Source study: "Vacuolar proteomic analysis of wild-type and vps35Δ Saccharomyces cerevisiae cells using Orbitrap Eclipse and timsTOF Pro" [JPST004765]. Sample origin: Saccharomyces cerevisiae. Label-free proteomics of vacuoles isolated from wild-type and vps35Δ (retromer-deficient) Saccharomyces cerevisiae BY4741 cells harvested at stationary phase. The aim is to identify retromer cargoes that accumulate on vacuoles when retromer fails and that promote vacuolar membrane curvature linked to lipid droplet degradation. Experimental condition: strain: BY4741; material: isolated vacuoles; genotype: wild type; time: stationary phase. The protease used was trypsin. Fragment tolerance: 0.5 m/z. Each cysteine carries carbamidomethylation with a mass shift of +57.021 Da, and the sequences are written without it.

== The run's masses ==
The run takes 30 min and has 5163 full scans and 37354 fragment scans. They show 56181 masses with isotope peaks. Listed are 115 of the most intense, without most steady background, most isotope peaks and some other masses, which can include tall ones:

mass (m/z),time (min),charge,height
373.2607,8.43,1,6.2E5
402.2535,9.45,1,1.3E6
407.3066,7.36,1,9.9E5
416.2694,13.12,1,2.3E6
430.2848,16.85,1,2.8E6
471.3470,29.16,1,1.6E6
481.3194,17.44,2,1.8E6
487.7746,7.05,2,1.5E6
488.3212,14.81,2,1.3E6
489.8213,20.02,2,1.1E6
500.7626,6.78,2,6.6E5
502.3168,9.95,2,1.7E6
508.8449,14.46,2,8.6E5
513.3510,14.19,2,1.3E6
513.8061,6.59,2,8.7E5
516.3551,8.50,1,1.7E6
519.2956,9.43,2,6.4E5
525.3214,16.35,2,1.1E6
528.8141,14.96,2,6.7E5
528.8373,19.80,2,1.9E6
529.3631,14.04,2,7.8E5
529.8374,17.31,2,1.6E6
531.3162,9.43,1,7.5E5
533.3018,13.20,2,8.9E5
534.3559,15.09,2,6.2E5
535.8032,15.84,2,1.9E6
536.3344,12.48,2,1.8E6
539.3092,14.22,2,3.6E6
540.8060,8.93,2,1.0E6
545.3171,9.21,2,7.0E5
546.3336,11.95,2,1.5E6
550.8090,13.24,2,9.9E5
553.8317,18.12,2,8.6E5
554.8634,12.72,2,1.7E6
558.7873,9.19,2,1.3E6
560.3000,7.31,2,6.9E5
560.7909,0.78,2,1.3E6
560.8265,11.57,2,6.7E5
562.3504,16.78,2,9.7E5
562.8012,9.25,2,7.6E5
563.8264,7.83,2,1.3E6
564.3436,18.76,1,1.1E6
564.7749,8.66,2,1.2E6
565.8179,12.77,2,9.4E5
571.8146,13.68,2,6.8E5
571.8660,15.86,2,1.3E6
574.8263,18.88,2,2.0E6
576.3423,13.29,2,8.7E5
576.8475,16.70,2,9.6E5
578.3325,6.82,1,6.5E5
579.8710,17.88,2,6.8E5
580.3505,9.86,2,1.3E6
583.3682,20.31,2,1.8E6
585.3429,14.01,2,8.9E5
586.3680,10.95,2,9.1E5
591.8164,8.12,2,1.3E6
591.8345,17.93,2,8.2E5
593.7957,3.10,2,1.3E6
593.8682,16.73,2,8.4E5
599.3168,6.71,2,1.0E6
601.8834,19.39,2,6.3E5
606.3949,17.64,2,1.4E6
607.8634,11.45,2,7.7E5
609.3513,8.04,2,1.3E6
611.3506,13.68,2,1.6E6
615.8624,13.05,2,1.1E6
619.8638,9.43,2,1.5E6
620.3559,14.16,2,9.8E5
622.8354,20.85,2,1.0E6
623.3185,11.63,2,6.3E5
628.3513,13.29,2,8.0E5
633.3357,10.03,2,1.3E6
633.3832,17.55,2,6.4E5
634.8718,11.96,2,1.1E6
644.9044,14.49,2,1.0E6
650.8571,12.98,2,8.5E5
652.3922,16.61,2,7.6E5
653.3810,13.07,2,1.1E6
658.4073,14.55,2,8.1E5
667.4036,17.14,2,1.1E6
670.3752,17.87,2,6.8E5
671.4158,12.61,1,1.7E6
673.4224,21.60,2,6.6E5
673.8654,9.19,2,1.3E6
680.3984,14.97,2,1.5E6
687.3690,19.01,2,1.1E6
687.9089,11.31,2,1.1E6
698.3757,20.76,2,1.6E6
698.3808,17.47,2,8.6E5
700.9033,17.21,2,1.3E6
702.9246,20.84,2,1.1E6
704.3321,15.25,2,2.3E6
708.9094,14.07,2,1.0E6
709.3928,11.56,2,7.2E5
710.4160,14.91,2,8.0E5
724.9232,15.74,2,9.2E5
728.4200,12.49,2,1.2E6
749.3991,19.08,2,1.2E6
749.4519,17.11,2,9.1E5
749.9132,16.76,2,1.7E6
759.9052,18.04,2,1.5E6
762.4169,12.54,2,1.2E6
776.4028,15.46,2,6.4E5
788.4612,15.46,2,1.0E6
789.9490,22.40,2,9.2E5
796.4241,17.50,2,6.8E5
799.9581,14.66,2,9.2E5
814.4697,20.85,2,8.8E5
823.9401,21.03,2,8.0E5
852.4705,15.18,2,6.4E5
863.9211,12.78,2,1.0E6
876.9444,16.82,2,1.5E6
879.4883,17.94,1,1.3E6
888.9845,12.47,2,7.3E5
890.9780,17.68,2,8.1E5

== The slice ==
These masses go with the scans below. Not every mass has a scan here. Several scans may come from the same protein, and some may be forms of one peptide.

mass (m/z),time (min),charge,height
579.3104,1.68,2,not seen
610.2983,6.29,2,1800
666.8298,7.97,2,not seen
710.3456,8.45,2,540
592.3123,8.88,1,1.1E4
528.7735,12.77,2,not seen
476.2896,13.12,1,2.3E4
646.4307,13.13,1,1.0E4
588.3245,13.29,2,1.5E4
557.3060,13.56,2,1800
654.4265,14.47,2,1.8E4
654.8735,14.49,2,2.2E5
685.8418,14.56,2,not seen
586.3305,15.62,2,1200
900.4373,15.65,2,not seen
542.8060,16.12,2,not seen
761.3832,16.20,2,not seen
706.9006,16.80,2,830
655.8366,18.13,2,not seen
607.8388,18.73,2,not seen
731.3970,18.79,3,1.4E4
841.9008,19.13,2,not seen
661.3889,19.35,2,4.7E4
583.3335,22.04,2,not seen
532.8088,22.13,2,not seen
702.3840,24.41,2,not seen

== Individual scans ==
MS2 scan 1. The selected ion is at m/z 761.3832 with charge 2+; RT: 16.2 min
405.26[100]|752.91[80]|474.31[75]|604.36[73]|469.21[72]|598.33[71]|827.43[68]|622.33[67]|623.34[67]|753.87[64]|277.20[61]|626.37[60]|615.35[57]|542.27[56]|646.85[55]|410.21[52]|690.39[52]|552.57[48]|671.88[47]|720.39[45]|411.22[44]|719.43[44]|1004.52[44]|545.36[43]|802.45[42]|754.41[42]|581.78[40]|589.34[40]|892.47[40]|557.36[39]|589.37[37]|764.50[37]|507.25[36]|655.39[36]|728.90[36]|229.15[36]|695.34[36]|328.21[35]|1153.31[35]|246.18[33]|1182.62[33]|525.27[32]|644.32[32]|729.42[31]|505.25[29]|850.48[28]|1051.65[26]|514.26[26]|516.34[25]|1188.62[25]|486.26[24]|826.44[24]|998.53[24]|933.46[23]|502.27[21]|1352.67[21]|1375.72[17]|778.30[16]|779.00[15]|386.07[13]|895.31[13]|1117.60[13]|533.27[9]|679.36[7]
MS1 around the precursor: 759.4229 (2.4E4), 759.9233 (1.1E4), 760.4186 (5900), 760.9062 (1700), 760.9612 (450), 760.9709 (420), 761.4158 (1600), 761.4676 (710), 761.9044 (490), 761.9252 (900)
Identified fragments: 405.26 b3 | 474.31 y4 | 623.34 y11++ | 277.20 b2 | 690.39 y6 | 1004.52 y9 | 589.34 b5 | 246.18 y2 | 933.46 y8 | 1375.72 b12 | 1117.60 y10
Peptide: YLQLAQDDTPMVK
How sure: confident

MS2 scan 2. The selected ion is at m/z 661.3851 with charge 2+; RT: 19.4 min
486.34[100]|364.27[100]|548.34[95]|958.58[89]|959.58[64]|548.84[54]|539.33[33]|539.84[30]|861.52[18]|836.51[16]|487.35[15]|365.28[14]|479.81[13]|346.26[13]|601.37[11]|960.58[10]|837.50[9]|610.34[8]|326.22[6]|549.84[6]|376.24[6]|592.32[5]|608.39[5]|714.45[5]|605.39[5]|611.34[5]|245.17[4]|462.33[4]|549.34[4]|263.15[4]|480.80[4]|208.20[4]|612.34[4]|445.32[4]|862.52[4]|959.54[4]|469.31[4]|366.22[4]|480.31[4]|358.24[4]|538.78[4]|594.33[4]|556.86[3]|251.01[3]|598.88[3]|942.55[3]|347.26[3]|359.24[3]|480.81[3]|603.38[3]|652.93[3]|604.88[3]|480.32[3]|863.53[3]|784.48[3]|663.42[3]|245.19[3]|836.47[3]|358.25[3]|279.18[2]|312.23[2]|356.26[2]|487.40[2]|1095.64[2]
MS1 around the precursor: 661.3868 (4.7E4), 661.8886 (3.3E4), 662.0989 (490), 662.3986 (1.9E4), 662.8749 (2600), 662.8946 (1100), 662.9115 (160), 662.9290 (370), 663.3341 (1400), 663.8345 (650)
Identified fragments: 486.34 y4 | 364.27 b3 | 548.34 y9++ | 958.58 y8 | 539.33 y9-H2O++ | 861.52 y7 | 836.51 b7 | 487.35 y4 13C | 365.28 b3 13C | 479.81 y8++ | 346.26 b3-H2O | 601.37 y5 | 837.50 b7 13C | 608.39 b5 | 714.45 y6 | 862.52 y7 13C | 959.54 y8 13C | 469.31 y4-NH3 | 604.88 y10++ | 1095.64 y9
Peptide: LIHPFIDPLTR
How sure: confident

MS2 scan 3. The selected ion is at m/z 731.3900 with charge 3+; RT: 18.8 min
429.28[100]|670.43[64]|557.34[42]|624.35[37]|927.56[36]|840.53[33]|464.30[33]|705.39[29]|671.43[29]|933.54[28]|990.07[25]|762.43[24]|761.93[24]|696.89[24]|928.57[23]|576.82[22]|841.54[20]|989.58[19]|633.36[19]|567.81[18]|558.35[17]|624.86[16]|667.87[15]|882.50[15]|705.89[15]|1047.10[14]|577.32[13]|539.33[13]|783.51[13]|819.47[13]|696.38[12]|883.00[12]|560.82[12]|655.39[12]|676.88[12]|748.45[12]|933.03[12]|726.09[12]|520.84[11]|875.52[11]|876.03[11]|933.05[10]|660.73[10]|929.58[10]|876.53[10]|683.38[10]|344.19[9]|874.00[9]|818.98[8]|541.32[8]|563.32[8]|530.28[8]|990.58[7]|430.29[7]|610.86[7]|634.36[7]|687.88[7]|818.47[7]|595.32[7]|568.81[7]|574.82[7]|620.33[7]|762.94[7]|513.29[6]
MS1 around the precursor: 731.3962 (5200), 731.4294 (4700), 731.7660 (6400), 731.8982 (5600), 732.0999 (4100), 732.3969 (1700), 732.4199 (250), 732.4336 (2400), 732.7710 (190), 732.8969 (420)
Identified fragments: 429.28 y4 | 670.43 y6 | 557.34 y5 | 624.35 b12-H2O++ | 927.56 y9 | 840.53 y8 | 464.30 y9++ | 705.39 b14++ | 671.43 y6 13C | 761.93 b15++ | 928.57 y9 13C | 576.82 b11++ | 841.54 y8 13C | 989.58 y19++ | 633.36 b12++ | 567.81 b11-H2O++ | 558.35 y5 13C | 667.87 b13-H2O++ | 882.50 b17++ | 1047.10 y20++ | 539.33 y5-H2O | 783.51 y7 | 696.38 b14-H2O++ | 676.88 b13++ | 933.03 y18++ | 520.84 y10++ | 875.52 y17++ | 530.28 b5 | 430.29 y4 13C | 610.86 y12-H2O++ | 818.47 b16++ | 513.29 b5-NH3
Peptide: VDLDSTVHSPTISGLLQPGQK
How sure: confident

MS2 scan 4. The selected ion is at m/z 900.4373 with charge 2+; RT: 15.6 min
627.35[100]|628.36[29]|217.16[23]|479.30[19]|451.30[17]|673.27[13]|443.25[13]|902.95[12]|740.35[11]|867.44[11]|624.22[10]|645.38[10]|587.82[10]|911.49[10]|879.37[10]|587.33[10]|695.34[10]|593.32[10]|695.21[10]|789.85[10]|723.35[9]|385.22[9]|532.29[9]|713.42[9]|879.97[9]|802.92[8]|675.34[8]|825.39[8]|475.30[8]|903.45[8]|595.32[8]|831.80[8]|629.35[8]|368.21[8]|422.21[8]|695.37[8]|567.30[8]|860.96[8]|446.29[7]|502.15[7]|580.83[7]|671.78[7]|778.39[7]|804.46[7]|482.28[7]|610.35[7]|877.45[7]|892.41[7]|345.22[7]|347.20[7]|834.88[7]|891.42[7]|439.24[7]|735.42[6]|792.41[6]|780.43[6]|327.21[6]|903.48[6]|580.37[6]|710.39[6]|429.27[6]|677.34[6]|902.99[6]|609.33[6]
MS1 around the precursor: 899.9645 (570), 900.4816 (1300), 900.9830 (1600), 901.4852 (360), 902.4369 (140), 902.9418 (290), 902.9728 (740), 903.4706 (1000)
Identified fragments: 627.35 y8 | 628.36 y8 13C | 217.16 y2 | 624.22 b7 | 695.34 b8 | 368.21 b3 | 567.30 b6 | 482.28 a5 | 345.22 y4 | 891.42 p-H2O++ | 439.24 b4 | 792.41 b9 | 327.21 y4-H2O | 677.34 b8-H2O | 609.33 y8-H2O
Peptide: FYGAAGGAPGAGPVPGAGAGPT
How sure: fairly confident

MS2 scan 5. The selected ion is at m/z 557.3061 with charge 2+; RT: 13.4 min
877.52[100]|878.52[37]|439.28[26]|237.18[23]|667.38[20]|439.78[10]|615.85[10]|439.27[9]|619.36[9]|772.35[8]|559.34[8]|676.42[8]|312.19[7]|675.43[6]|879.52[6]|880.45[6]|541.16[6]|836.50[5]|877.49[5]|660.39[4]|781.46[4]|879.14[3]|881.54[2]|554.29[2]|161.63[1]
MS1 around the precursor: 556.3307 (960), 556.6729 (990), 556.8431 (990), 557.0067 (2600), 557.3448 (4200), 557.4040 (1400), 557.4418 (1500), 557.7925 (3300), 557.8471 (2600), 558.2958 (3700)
Identified fragments: 877.52 y7 | 878.52 y7 13C | 439.28 y3 | 237.18 b2 | 667.38 y5 | 675.43 b6 | 554.29 y4
Peptide: HVPIIDTYR
How sure: confident

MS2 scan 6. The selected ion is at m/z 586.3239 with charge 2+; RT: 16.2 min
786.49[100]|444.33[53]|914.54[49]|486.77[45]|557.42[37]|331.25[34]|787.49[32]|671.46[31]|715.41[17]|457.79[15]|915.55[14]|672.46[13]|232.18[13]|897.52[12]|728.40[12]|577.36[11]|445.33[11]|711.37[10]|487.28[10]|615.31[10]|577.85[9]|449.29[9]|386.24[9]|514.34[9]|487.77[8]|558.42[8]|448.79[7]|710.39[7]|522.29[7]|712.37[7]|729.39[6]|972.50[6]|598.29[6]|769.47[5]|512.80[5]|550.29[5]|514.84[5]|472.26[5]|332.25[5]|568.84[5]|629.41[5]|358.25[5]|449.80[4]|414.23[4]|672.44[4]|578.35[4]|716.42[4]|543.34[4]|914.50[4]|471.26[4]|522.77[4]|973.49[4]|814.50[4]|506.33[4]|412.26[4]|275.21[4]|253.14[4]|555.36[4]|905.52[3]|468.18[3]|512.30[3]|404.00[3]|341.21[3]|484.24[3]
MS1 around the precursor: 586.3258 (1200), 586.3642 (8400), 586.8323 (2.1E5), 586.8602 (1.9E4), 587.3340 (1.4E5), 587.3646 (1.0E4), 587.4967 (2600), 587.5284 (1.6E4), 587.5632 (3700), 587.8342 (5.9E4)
Identified fragments: 786.49 y7 | 444.33 y4 | 914.54 y8 | 557.42 y5 | 331.25 y3 | 787.49 y7 13C | 671.46 y6 | 457.79 y8++ | 915.55 y8 13C | 232.18 y2 | 897.52 y8-NH3 | 728.40 b7 | 577.36 p-H2O++ | 445.33 y4 13C | 711.37 b7-NH3 | 615.31 b6 | 386.24 b4 | 514.34 y9++ | 558.42 y5 13C | 710.39 b7-H2O | 729.39 b7 13C | 598.29 b6-NH3 | 769.47 y7-NH3 | 358.25 a4 | 672.44 y6 13C | 484.24 b5-NH3
Peptide: SGLQDNLLVGR
How sure: confident

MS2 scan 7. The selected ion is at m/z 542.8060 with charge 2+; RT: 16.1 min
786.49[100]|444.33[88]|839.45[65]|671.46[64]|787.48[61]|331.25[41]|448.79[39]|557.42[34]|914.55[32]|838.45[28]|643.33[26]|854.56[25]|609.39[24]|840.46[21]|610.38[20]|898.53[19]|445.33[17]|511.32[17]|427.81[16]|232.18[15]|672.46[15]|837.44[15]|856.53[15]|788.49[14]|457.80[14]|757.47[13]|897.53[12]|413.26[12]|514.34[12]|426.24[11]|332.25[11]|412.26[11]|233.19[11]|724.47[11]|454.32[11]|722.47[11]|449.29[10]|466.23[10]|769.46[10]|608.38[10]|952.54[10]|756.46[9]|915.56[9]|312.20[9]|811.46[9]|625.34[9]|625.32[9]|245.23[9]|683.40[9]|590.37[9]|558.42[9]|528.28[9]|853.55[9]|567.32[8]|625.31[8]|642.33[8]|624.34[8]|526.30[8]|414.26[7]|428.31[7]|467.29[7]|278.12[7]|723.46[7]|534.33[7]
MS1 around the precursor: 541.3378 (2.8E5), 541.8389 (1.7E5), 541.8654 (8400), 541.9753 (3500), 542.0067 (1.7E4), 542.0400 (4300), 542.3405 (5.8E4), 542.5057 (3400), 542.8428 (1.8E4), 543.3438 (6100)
Compared with scan 6, the neutral mass is about 87.04 Da lighter. The peaks in common include that scan's y3, y4, y5, y6, y7, y8, y8++ and y9++. Moved by the same mass: scan 6's b6 to 528.28 (b5 here).
Identified fragments: 786.49 y7 | 444.33 y4 | 671.46 y6 | 787.48 y7 13C | 331.25 y3 | 557.42 y5 | 914.55 y8 | 445.33 y4 13C | 232.18 y2 | 672.46 y6 13C | 457.80 y8++ | 897.53 y8-NH3 | 514.34 y9++ | 769.46 y7-NH3 | 915.56 y8 13C | 558.42 y5 13C | 528.28 b5 | 853.55 b8 | 624.34 b6-NH3 | 414.26 b4
Peptide: GLQDNLLVGR
How sure: confident

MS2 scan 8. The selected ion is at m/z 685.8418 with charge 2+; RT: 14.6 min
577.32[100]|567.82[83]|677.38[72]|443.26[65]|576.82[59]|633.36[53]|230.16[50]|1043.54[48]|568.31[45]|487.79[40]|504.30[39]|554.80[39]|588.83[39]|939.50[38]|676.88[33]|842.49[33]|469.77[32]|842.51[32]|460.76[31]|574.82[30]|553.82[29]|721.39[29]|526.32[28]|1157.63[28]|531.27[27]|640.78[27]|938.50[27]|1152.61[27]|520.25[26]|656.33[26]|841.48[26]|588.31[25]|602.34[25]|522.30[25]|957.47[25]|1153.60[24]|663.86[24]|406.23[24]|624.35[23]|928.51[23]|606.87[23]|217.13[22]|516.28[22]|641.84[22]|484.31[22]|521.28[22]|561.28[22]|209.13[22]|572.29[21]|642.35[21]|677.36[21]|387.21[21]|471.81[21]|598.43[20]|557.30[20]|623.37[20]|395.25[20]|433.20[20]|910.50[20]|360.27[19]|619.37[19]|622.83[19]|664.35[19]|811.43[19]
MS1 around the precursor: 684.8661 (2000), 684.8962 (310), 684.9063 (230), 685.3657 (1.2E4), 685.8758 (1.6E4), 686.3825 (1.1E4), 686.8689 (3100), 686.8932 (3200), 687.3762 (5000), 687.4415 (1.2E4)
Relative to scan 3, the neutral mass is about 821.48 Da lighter. Shared peaks include scan 3's b11++ and b12++. Shifted by that mass, divided by the ion's charge: that scan's y18++ to 522.30 (y10++ here).
Identified fragments: 443.26 b4 | 576.82 b11++ | 633.36 b12++ | 1043.54 y10 | 504.30 y5 | 676.88 p-H2O++ | 1152.61 b11 | 841.48 y8 | 522.30 y10++ | 1153.60 b11 13C | 928.51 y9 | 623.37 y6-H2O | 910.50 y9-H2O
Peptide: VDLDSTVHSPTIS
How sure: confident

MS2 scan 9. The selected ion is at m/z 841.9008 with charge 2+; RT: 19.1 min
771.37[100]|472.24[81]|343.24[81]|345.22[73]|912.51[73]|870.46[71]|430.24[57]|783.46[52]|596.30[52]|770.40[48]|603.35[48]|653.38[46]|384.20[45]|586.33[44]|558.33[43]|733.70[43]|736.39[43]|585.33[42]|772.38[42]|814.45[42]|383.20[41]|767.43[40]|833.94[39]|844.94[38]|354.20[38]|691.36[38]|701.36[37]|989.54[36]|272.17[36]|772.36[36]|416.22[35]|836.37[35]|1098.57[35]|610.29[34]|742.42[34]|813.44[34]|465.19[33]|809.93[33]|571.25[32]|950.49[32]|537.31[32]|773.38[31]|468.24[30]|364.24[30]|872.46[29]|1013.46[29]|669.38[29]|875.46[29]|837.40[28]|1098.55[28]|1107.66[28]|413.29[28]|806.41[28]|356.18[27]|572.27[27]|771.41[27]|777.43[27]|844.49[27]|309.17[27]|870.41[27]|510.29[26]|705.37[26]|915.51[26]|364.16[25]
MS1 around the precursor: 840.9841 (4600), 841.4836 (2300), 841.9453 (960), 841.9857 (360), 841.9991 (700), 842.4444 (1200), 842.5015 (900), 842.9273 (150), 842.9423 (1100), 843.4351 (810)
Identified fragments: 771.37 y6 | 472.24 b5 | 343.24 b4 | 912.51 b9 | 870.46 y7 | 585.33 b6 | 272.17 b3 | 1098.57 y9 | 813.44 b8 | 537.31 y4-H2O | 1013.46 b10 | 806.41 y14++
Peptide: AAEAELDLVTDM[Oxidation]FNK
How sure: confident

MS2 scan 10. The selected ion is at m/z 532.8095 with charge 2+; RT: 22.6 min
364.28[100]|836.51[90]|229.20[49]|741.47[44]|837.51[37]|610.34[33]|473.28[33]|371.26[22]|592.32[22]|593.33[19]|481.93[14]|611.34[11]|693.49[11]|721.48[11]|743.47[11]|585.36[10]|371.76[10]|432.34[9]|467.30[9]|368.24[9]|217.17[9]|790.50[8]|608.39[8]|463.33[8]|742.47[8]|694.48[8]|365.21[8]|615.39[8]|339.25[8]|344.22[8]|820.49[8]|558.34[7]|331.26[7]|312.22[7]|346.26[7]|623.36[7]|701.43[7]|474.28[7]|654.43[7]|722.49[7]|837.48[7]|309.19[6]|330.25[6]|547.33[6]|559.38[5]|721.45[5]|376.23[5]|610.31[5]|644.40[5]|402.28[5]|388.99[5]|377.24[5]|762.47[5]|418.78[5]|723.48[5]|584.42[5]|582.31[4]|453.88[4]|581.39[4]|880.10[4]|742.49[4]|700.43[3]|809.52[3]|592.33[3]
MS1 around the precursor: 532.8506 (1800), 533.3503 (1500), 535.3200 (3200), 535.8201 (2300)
Compared with scan 2, this peptide measures about 257.15 Da lighter. The peaks in common include that scan's b3, b5 and b7. Shifted by that mass: that scan's y4 to 229.20 (y2 here), y5 to 344.22 (y3 here), y8 to 701.43 (y6 here).
Identified fragments: 364.28 b3 | 836.51 b7 | 229.20 y2 | 693.49 a6 | 721.48 b6 | 467.30 b8++ or y8-H2O++ | 608.39 b5 | 365.21 b3 13C | 344.22 y3 | 820.49 y7-H2O | 346.26 b3-H2O | 701.43 y6 | 722.49 b6 13C | 837.48 b7 13C
Peptide: LIHPFIDPL
How sure: confident

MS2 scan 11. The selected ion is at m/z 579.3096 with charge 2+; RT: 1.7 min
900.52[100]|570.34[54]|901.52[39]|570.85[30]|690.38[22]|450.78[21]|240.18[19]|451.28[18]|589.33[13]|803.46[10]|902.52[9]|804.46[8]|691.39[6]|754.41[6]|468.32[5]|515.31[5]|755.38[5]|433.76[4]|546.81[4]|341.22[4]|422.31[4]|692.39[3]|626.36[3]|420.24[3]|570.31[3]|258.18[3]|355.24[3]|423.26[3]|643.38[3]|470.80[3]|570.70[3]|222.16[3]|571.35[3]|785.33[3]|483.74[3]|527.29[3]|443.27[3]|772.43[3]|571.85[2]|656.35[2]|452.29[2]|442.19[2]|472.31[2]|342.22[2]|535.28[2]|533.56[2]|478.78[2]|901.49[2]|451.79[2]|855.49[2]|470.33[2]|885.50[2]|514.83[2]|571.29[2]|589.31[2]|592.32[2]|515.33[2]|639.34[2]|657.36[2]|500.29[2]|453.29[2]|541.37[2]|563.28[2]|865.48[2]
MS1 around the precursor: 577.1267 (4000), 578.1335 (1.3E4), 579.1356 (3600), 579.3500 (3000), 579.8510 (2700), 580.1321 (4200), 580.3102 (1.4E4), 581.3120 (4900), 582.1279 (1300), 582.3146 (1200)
Identified fragments: 900.52 y8 | 570.34 p-H2O++ | 690.38 y6 | 450.78 y8++ | 240.18 b2-H2O | 451.28 b4-NH3 | 589.33 y5 | 803.46 y7 | 691.39 y6 13C | 468.32 b4 | 626.36 b6 | 355.24 b3 | 901.49 y8 13C | 855.49 a8 | 865.48 b8-H2O
Peptide: EKPLTGEQQK
How sure: confident

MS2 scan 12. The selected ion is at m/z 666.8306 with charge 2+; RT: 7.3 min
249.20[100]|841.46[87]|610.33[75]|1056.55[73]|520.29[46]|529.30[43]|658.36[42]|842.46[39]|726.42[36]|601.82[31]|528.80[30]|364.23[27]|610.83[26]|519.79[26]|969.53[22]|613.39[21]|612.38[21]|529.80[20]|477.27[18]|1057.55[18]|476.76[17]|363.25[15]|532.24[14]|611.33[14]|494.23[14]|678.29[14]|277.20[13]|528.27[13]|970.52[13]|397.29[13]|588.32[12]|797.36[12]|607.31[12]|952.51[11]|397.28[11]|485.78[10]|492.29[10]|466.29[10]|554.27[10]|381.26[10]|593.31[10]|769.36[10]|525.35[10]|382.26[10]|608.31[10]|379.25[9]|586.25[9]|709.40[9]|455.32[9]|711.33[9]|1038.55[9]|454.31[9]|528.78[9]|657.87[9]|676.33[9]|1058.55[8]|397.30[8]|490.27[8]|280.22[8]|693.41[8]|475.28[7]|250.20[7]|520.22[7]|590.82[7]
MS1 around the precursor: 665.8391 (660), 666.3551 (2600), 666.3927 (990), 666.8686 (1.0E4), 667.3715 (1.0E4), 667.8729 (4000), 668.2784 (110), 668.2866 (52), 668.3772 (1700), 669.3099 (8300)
Identified fragments: 249.20 a2 | 841.46 y8 | 610.33 y11++ | 1056.55 y10 | 842.46 y8 13C | 726.42 y7 | 528.80 y10++ | 364.23 b3 | 969.53 y9 | 612.38 y6 | 1057.55 y10 13C | 277.20 b2 | 970.52 y9 13C | 397.29 y3 | 607.31 b5 | 952.51 y9-NH3 | 492.29 b4 | 525.35 y5 | 379.25 y3-H2O | 709.40 y7-NH3 | 1038.55 y10-H2O | 454.31 y4 | 657.87 p-H2O++ | 693.41 a6 | 475.28 b4-NH3
Peptide: IYSQDNSAGHIK
How sure: confident

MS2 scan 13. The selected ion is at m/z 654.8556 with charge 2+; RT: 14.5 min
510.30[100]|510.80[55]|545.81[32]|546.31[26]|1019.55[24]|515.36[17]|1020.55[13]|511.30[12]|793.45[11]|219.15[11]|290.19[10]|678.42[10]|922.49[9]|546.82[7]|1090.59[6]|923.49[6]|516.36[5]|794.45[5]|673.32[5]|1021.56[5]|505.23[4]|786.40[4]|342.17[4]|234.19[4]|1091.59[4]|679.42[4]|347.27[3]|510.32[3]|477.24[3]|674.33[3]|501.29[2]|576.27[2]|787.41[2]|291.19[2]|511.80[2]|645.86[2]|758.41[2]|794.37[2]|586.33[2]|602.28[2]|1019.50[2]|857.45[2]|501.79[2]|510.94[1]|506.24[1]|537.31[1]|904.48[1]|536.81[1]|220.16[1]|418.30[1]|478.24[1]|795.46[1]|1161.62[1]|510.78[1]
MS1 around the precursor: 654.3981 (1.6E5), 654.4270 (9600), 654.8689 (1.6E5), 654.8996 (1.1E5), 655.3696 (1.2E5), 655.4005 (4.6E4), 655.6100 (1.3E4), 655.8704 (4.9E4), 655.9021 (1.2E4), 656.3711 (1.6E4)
Identified fragments: 510.30 y8++ | 545.81 y9++ | 1019.55 y8 | 219.15 b2 | 290.19 b3 | 678.42 y5 | 1090.59 y9 | 1091.59 y9 13C | 679.42 y5 13C | 645.86 p-H2O++
Peptide: FAANVQIYLRN
How sure: fairly confident
Alternative assignments: FAANVQYILRN (doubtful)
These differ by one swap of neighbours.

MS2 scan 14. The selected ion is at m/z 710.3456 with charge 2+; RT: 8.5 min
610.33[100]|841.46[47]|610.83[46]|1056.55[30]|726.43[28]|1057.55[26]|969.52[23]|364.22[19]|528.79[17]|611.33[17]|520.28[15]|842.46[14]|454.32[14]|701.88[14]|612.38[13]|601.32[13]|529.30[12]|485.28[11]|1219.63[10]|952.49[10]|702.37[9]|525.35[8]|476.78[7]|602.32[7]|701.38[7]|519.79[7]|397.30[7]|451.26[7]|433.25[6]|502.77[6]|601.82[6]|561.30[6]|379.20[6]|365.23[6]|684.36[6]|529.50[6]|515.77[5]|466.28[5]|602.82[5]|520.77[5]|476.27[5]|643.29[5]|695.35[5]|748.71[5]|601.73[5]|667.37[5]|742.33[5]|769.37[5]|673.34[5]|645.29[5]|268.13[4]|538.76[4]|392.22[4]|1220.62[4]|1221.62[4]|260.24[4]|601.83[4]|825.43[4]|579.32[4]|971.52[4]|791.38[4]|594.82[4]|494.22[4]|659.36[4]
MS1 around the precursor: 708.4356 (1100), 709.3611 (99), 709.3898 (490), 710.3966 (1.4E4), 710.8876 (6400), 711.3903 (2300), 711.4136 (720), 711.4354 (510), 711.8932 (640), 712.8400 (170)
Compared with scan 12, the neutral mass is about 87.03 Da heavier. Recurring here: scan 12's y5, y6, y7, y8, y9, y10, y10++ and y11++. Moved by the same mass: scan 12's b2 to 364.22 (b3 here), b3 to 451.26 (b4 here), b4 to 579.32 (b5 here).
Identified fragments: 610.33 y11++ | 841.46 y8 | 1056.55 y10 | 726.43 y7 | 969.52 y9 | 364.22 b3 | 528.79 y10++ | 842.46 y8 13C | 454.32 y4 | 612.38 y6 | 601.32 y11-H2O++ | 485.28 y9++ | 1219.63 y11 | 952.49 y9-NH3 | 525.35 y5 | 701.38 p-H2O++ | 397.30 y3 | 451.26 b4 | 433.25 b4-H2O | 561.30 b5-H2O | 379.20 y3-H2O | 365.23 b3 13C | 1220.62 y11 13C | 260.24 y2 | 579.32 b5 | 791.38 b7-NH3
Peptide: SIYSQDNSAGHIK
How sure: confident

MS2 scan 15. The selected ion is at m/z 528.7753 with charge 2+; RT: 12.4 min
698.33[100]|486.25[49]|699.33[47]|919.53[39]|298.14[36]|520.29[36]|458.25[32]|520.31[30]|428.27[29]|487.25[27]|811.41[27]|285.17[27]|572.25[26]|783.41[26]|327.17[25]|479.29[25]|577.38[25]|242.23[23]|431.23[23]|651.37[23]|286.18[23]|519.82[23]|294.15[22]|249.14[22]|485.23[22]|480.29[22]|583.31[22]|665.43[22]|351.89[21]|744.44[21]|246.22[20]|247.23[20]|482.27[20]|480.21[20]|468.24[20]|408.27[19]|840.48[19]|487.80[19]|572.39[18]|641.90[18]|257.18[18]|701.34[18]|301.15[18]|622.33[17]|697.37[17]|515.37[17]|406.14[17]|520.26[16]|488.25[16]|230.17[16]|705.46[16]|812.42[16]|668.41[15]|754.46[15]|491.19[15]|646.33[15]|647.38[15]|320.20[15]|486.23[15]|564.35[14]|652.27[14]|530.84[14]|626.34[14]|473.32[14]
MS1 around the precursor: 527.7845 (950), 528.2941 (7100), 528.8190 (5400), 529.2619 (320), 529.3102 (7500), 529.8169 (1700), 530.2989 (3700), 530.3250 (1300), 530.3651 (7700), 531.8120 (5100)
Identified fragments: 698.33 b6 | 486.25 b4 | 699.33 b6 13C | 919.53 y8 | 811.41 b7 | 285.17 b2 | 519.82 p-H2O++ | 583.31 b5 | 246.22 y2 | 468.24 b4-H2O | 257.18 a2 | 812.42 b7 13C | 668.41 y6-NH3 | 754.46 y7-H2O
Peptide: HFSNPDLKV
How sure: fairly confident

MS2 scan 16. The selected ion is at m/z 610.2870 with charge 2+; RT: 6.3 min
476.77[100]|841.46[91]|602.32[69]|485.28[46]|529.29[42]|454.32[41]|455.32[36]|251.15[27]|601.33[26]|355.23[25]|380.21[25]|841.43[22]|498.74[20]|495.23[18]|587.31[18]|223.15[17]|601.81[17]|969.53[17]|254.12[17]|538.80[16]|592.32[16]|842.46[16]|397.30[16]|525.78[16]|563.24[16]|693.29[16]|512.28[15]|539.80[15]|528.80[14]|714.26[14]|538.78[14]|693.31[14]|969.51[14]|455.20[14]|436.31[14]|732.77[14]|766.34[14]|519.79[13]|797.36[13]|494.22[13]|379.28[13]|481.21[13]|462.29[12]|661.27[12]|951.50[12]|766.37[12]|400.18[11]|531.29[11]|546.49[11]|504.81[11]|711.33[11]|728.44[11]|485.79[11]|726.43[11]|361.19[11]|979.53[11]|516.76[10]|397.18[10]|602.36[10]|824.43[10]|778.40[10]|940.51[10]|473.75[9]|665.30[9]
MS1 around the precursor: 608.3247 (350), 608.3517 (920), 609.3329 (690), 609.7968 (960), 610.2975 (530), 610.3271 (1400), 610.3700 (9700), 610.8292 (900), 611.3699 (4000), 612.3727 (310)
Compared with scan 12, this peptide measures about 113.09 Da lighter. Recurring here: that scan's y3, y4, y7, y8 and y9. Shifted by that mass: that scan's b3 to 251.15 (b2 here), b5 to 494.22 (b4 here).
Identified fragments: 841.46 y8 | 485.28 y9++ | 454.32 y4 | 251.15 b2 | 601.33 p-H2O++ | 223.15 a2 | 969.53 y9 | 842.46 y8 13C | 397.30 y3 | 455.20 y4 13C | 436.31 y4-H2O | 766.34 b7 | 494.22 b4 | 379.28 b3 or y3-H2O | 951.50 y9-H2O | 726.43 y7 | 361.19 b3-H2O | 824.43 y8-NH3
Peptide: YSQDNSAGHIK
How sure: confident

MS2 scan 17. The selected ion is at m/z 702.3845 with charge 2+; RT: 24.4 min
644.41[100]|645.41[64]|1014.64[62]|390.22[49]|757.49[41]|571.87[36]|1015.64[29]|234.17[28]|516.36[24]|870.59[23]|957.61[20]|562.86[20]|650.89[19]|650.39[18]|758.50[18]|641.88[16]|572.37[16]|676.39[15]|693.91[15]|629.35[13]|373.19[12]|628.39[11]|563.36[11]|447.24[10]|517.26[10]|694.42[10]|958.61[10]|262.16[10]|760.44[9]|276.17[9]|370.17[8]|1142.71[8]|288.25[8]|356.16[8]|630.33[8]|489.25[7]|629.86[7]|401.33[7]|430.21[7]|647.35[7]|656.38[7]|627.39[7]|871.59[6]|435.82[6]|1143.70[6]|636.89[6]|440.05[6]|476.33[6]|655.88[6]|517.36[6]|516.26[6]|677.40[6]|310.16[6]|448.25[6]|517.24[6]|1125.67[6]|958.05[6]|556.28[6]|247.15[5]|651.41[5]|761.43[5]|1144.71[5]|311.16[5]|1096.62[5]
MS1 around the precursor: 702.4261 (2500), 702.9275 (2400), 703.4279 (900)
Identified fragments: 644.41 y5 | 1014.64 y9 | 390.22 b3 | 757.49 y6 | 571.87 y10++ | 1015.64 y9 13C | 234.17 a2 | 516.36 y4 | 870.59 y7 | 957.61 y8 | 562.86 y10-H2O++ | 758.50 y6 13C | 629.35 b6-H2O | 373.19 b3-NH3 | 447.24 b4 | 262.16 b2 | 760.44 b7 | 1142.71 y10 | 288.25 y2 | 401.33 y3 | 430.21 b4-NH3 | 647.35 b6 | 627.39 y5-NH3 | 435.82 y7++ | 1143.70 y10 13C | 1125.67 y10-NH3 | 761.43 b7 13C
Peptide: NFQGSLIQDLLR
How sure: confident

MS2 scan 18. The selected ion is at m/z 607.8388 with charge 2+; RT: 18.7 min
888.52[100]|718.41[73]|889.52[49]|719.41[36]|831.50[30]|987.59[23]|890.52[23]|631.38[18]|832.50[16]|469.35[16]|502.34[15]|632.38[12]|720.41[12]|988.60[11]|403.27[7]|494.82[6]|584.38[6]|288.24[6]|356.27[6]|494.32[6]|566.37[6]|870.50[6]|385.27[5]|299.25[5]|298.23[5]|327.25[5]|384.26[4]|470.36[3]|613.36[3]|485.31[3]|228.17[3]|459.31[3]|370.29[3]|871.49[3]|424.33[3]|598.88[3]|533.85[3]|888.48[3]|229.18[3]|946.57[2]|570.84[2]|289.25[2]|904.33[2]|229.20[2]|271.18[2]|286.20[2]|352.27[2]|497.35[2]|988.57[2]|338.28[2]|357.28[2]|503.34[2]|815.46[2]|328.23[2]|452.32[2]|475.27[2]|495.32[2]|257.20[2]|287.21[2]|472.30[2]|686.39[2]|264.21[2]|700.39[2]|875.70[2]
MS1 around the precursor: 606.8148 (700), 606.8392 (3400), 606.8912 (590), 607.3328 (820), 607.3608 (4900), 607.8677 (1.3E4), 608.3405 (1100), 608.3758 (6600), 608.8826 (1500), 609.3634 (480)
Identified fragments: 888.52 y8 | 718.41 y6 | 889.52 y8 13C | 719.41 y6 13C | 831.50 y7 | 987.59 y9 | 631.38 y5 | 832.50 y7 13C | 469.35 a6 | 502.34 y4 | 403.27 y3 | 584.38 b7 | 288.24 y2 | 356.27 a5 | 494.32 y9++ | 566.37 b7-H2O | 870.50 y8-H2O | 385.27 y3-H2O | 299.25 a4 | 327.25 b4 | 384.26 b5 | 613.36 y5-H2O | 228.17 b3 | 598.88 p-H2O++ | 271.18 y2-NH3 | 497.35 b6 | 988.57 y9 13C | 503.34 y4 13C | 700.39 y6-H2O
Peptide: GGIVGLSEVDLR
How sure: confident

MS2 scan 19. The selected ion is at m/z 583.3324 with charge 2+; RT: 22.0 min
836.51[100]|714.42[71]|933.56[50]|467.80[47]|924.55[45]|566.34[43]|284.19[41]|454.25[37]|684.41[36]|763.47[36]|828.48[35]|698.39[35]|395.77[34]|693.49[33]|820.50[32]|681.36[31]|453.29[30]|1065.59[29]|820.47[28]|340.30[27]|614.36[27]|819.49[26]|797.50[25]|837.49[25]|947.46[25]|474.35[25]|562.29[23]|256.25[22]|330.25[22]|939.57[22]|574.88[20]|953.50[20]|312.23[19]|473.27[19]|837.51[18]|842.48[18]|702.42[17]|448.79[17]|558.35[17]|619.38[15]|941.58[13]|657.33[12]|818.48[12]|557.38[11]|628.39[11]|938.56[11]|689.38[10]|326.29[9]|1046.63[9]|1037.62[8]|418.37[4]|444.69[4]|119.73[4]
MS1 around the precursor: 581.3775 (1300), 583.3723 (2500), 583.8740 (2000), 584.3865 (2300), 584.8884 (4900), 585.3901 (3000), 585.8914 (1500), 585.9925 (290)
Against scan 2, the neutral mass is about 156.11 Da lighter. Recurring here: scan 2's b7. Moved by the same mass: scan 2's y4 to 330.25 (y3 here), y6 to 558.35 (y5 here), y9 to 939.57 (y8 here).
Identified fragments: 836.51 b7 | 933.56 b8 | 837.49 b7 13C | 330.25 y3 | 939.57 y8 | 312.23 y3-H2O | 558.35 y5 | 818.48 b7-H2O | 1046.63 b9
Peptide: LIHPFIDPLT
How sure: fairly confident

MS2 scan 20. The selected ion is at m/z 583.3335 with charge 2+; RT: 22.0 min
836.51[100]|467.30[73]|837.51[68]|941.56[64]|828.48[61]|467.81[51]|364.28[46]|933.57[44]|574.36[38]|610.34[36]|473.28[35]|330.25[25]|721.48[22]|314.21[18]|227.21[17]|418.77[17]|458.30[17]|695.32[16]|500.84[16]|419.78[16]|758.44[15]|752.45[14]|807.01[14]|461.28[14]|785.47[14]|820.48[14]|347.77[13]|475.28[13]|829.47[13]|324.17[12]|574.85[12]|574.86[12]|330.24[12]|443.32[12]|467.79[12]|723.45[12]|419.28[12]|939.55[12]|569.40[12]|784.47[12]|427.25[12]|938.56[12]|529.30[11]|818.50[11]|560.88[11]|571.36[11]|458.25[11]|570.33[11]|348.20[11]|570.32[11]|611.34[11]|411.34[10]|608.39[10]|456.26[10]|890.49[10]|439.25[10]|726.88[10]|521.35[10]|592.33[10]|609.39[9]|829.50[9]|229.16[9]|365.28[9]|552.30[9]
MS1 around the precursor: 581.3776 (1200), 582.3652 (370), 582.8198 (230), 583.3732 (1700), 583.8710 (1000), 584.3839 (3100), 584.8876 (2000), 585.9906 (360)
Same precursor as scan 19 and at about the same time. Shared peaks include that scan's b7, b8, y3 and y8.
Identified fragments: 836.51 b7 | 467.30 b8++ | 837.51 b7 13C | 364.28 b3 | 933.57 b8 | 574.36 p-H2O++ | 330.25 y3 | 721.48 b6 | 227.21 b2 | 461.28 b4 | 443.32 b4-H2O | 939.55 y8 | 784.47 y7-H2O | 427.25 y4-H2O | 818.50 b7-H2O | 608.39 b5 | 365.28 b3 13C
Peptide: LIHPFIDPLT
How sure: confident

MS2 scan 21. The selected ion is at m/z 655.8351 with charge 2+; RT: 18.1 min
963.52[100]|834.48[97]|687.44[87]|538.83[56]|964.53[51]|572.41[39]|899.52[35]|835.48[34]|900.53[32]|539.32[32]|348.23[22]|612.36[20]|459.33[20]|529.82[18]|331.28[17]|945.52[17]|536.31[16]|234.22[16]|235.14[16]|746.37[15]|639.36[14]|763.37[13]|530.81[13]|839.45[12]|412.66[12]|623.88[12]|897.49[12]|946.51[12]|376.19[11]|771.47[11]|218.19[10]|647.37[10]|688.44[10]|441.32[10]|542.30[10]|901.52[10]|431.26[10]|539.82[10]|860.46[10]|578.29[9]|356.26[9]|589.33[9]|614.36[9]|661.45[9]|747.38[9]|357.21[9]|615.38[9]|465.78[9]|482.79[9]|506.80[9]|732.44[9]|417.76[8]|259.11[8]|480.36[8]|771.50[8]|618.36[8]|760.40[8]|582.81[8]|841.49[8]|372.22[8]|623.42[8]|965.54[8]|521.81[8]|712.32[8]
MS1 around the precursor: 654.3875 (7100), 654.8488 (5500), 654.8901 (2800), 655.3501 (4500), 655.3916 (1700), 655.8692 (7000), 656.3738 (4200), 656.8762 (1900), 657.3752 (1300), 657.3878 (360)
Identified fragments: 963.52 y8 | 834.48 y7 | 687.44 y6 | 538.83 y9++ | 964.53 y8 13C | 572.41 y5 | 835.48 y7 13C | 348.23 b3 | 612.36 y10++ | 459.33 y4 | 331.28 y3 | 945.52 y8-H2O | 235.14 b2 | 218.19 y2 | 688.44 y6 13C | 441.32 y4-H2O | 417.76 y7++
Peptide: SFIEM[Oxidation]DLQLAK
How sure: confident

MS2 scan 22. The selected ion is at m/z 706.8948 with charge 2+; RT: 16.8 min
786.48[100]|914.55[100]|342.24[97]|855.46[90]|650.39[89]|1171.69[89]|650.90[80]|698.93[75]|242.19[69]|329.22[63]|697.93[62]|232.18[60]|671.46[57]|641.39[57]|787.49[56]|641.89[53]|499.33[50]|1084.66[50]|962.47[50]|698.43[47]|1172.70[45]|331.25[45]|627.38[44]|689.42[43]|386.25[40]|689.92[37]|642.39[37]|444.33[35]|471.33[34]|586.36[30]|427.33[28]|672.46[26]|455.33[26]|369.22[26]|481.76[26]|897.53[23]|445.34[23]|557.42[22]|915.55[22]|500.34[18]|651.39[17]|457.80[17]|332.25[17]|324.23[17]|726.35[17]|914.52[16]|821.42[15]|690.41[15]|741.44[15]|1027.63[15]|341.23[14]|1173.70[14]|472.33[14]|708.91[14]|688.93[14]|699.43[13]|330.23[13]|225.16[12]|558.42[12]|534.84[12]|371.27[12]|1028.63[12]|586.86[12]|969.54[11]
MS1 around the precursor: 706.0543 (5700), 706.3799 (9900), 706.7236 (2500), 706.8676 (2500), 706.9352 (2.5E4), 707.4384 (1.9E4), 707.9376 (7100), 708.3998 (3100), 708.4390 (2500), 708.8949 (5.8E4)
Relative to scan 6, this peptide measures about 241.14 Da heavier. Recurring here: that scan's y2, y3, y4, y5, y6, y7, y8 and y8++. Shifted by that mass: that scan's b4 to 627.38 (b6 here), b7 to 969.54 (b9 here).
Identified fragments: 786.48 y7 | 914.55 y8 | 650.39 y12++ | 1171.69 y11 | 242.19 b2 | 329.22 b3 | 697.93 p-H2O++ | 232.18 y2 | 671.46 y6 | 787.49 y7 13C | 499.33 b5 | 1084.66 y10 | 1172.70 y11 13C | 331.25 y3 | 627.38 b6 | 386.25 b4 | 444.33 y4 | 471.33 a5 | 586.36 y11++ | 427.33 y4-NH3 | 672.46 y6 13C | 369.22 b4-NH3 | 897.53 y8-NH3 | 557.42 y5 | 915.55 y8 13C | 500.34 b5 13C | 457.80 y8++ | 1027.63 y9 | 225.16 b2-NH3 | 1028.63 y9 13C | 969.54 b9
Peptide: IQSGLQDNLLVGR
How sure: confident

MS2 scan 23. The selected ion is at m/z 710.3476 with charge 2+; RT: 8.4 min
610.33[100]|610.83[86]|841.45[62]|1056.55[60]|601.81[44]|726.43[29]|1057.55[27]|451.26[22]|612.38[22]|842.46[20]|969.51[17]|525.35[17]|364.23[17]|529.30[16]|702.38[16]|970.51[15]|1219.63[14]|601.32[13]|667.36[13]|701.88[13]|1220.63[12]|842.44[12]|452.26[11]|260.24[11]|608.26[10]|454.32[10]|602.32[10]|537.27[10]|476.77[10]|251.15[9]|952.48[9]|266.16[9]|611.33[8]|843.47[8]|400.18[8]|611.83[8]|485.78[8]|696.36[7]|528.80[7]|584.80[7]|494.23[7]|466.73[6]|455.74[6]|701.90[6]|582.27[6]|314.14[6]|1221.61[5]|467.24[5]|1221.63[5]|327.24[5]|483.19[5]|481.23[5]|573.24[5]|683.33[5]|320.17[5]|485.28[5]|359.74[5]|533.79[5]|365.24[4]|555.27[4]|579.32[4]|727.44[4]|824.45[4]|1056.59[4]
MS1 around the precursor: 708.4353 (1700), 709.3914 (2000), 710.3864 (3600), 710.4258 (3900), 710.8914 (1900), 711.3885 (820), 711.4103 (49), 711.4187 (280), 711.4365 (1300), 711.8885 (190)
Same precursor as scan 14 and at about the same time. Shared peaks include that scan's y7, y8, y9, y9++, y10, y10++, y11 and y11++.
Identified fragments: 610.33 y11++ | 841.45 y8 | 1056.55 y10 | 726.43 y7 | 451.26 b4 | 612.38 y6 | 969.51 y9 | 525.35 y5 | 364.23 b3 | 1219.63 y11 | 601.32 y11-H2O++ | 1220.63 y11 13C | 842.44 y8 13C | 260.24 y2 | 454.32 y4 | 952.48 y9-NH3 | 528.80 y10++ | 485.28 y9++ | 365.24 b3 13C | 579.32 b5 | 727.44 y7 13C | 824.45 y8-NH3
Peptide: SIYSQDNSAGHIK
How sure: confident

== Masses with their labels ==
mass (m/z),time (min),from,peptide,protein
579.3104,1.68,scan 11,EKPLTGEQQK,PDR16
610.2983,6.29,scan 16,YSQDNSAGHIK,MNR2
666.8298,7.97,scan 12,IYSQDNSAGHIK,MNR2
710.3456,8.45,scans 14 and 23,SIYSQDNSAGHIK,MNR2
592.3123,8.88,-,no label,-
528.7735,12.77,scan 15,HFSNPDLKV,PDR16
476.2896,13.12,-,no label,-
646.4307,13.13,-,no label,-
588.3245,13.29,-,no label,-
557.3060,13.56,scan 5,HVPIIDTYR,GRE3
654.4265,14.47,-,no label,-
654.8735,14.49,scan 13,FAANVQIYLRN,APD1
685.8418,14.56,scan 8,VDLDSTVHSPTIS,MNR2
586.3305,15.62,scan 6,SGLQDNLLVGR,MNR2
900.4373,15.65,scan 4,FYGAAGGAPGAGPVPGAGAGPT,SSA4
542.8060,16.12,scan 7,GLQDNLLVGR,MNR2
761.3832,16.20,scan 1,YLQLAQDDTPMVK,TPD3
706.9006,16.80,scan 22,IQSGLQDNLLVGR,MNR2
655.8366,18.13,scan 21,SFIEM[Oxidation]DLQLAK,GRE3
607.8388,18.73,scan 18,GGIVGLSEVDLR,PDR16
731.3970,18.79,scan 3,VDLDSTVHSPTISGLLQPGQK,MNR2
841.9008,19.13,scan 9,AAEAELDLVTDM[Oxidation]FNK,TIM10
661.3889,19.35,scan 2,LIHPFIDPLTR,PDR16
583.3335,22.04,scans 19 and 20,LIHPFIDPLT,PDR16
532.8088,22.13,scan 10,LIHPFIDPL,PDR16
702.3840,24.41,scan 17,NFQGSLIQDLLR,GRE3

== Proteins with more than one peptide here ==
- Scans 2, 10, 11, 15, 18, 19 and 20: 6 peptides of Phosphatidylinositol transfer protein PDR16 (PDR16, P53860). These scans cover residues 37-46, 54-62, 255-265 and 323-334 of its 351 residues.
- Scans 3, 6, 7, 8, 12, 14, 16, 22 and 23: 8 peptides of Manganese resistance protein MNR2 (MNR2, P35724). These scans cover residues 381-393, 416-436 and 444-456 of its 969 residues.
- Scans 5, 17 and 21: 3 peptides of NADPH-dependent aldose reductase GRE3 (GRE3, P38715). These scans cover residues 145-153, 171-182 and 225-235 of its 327 residues.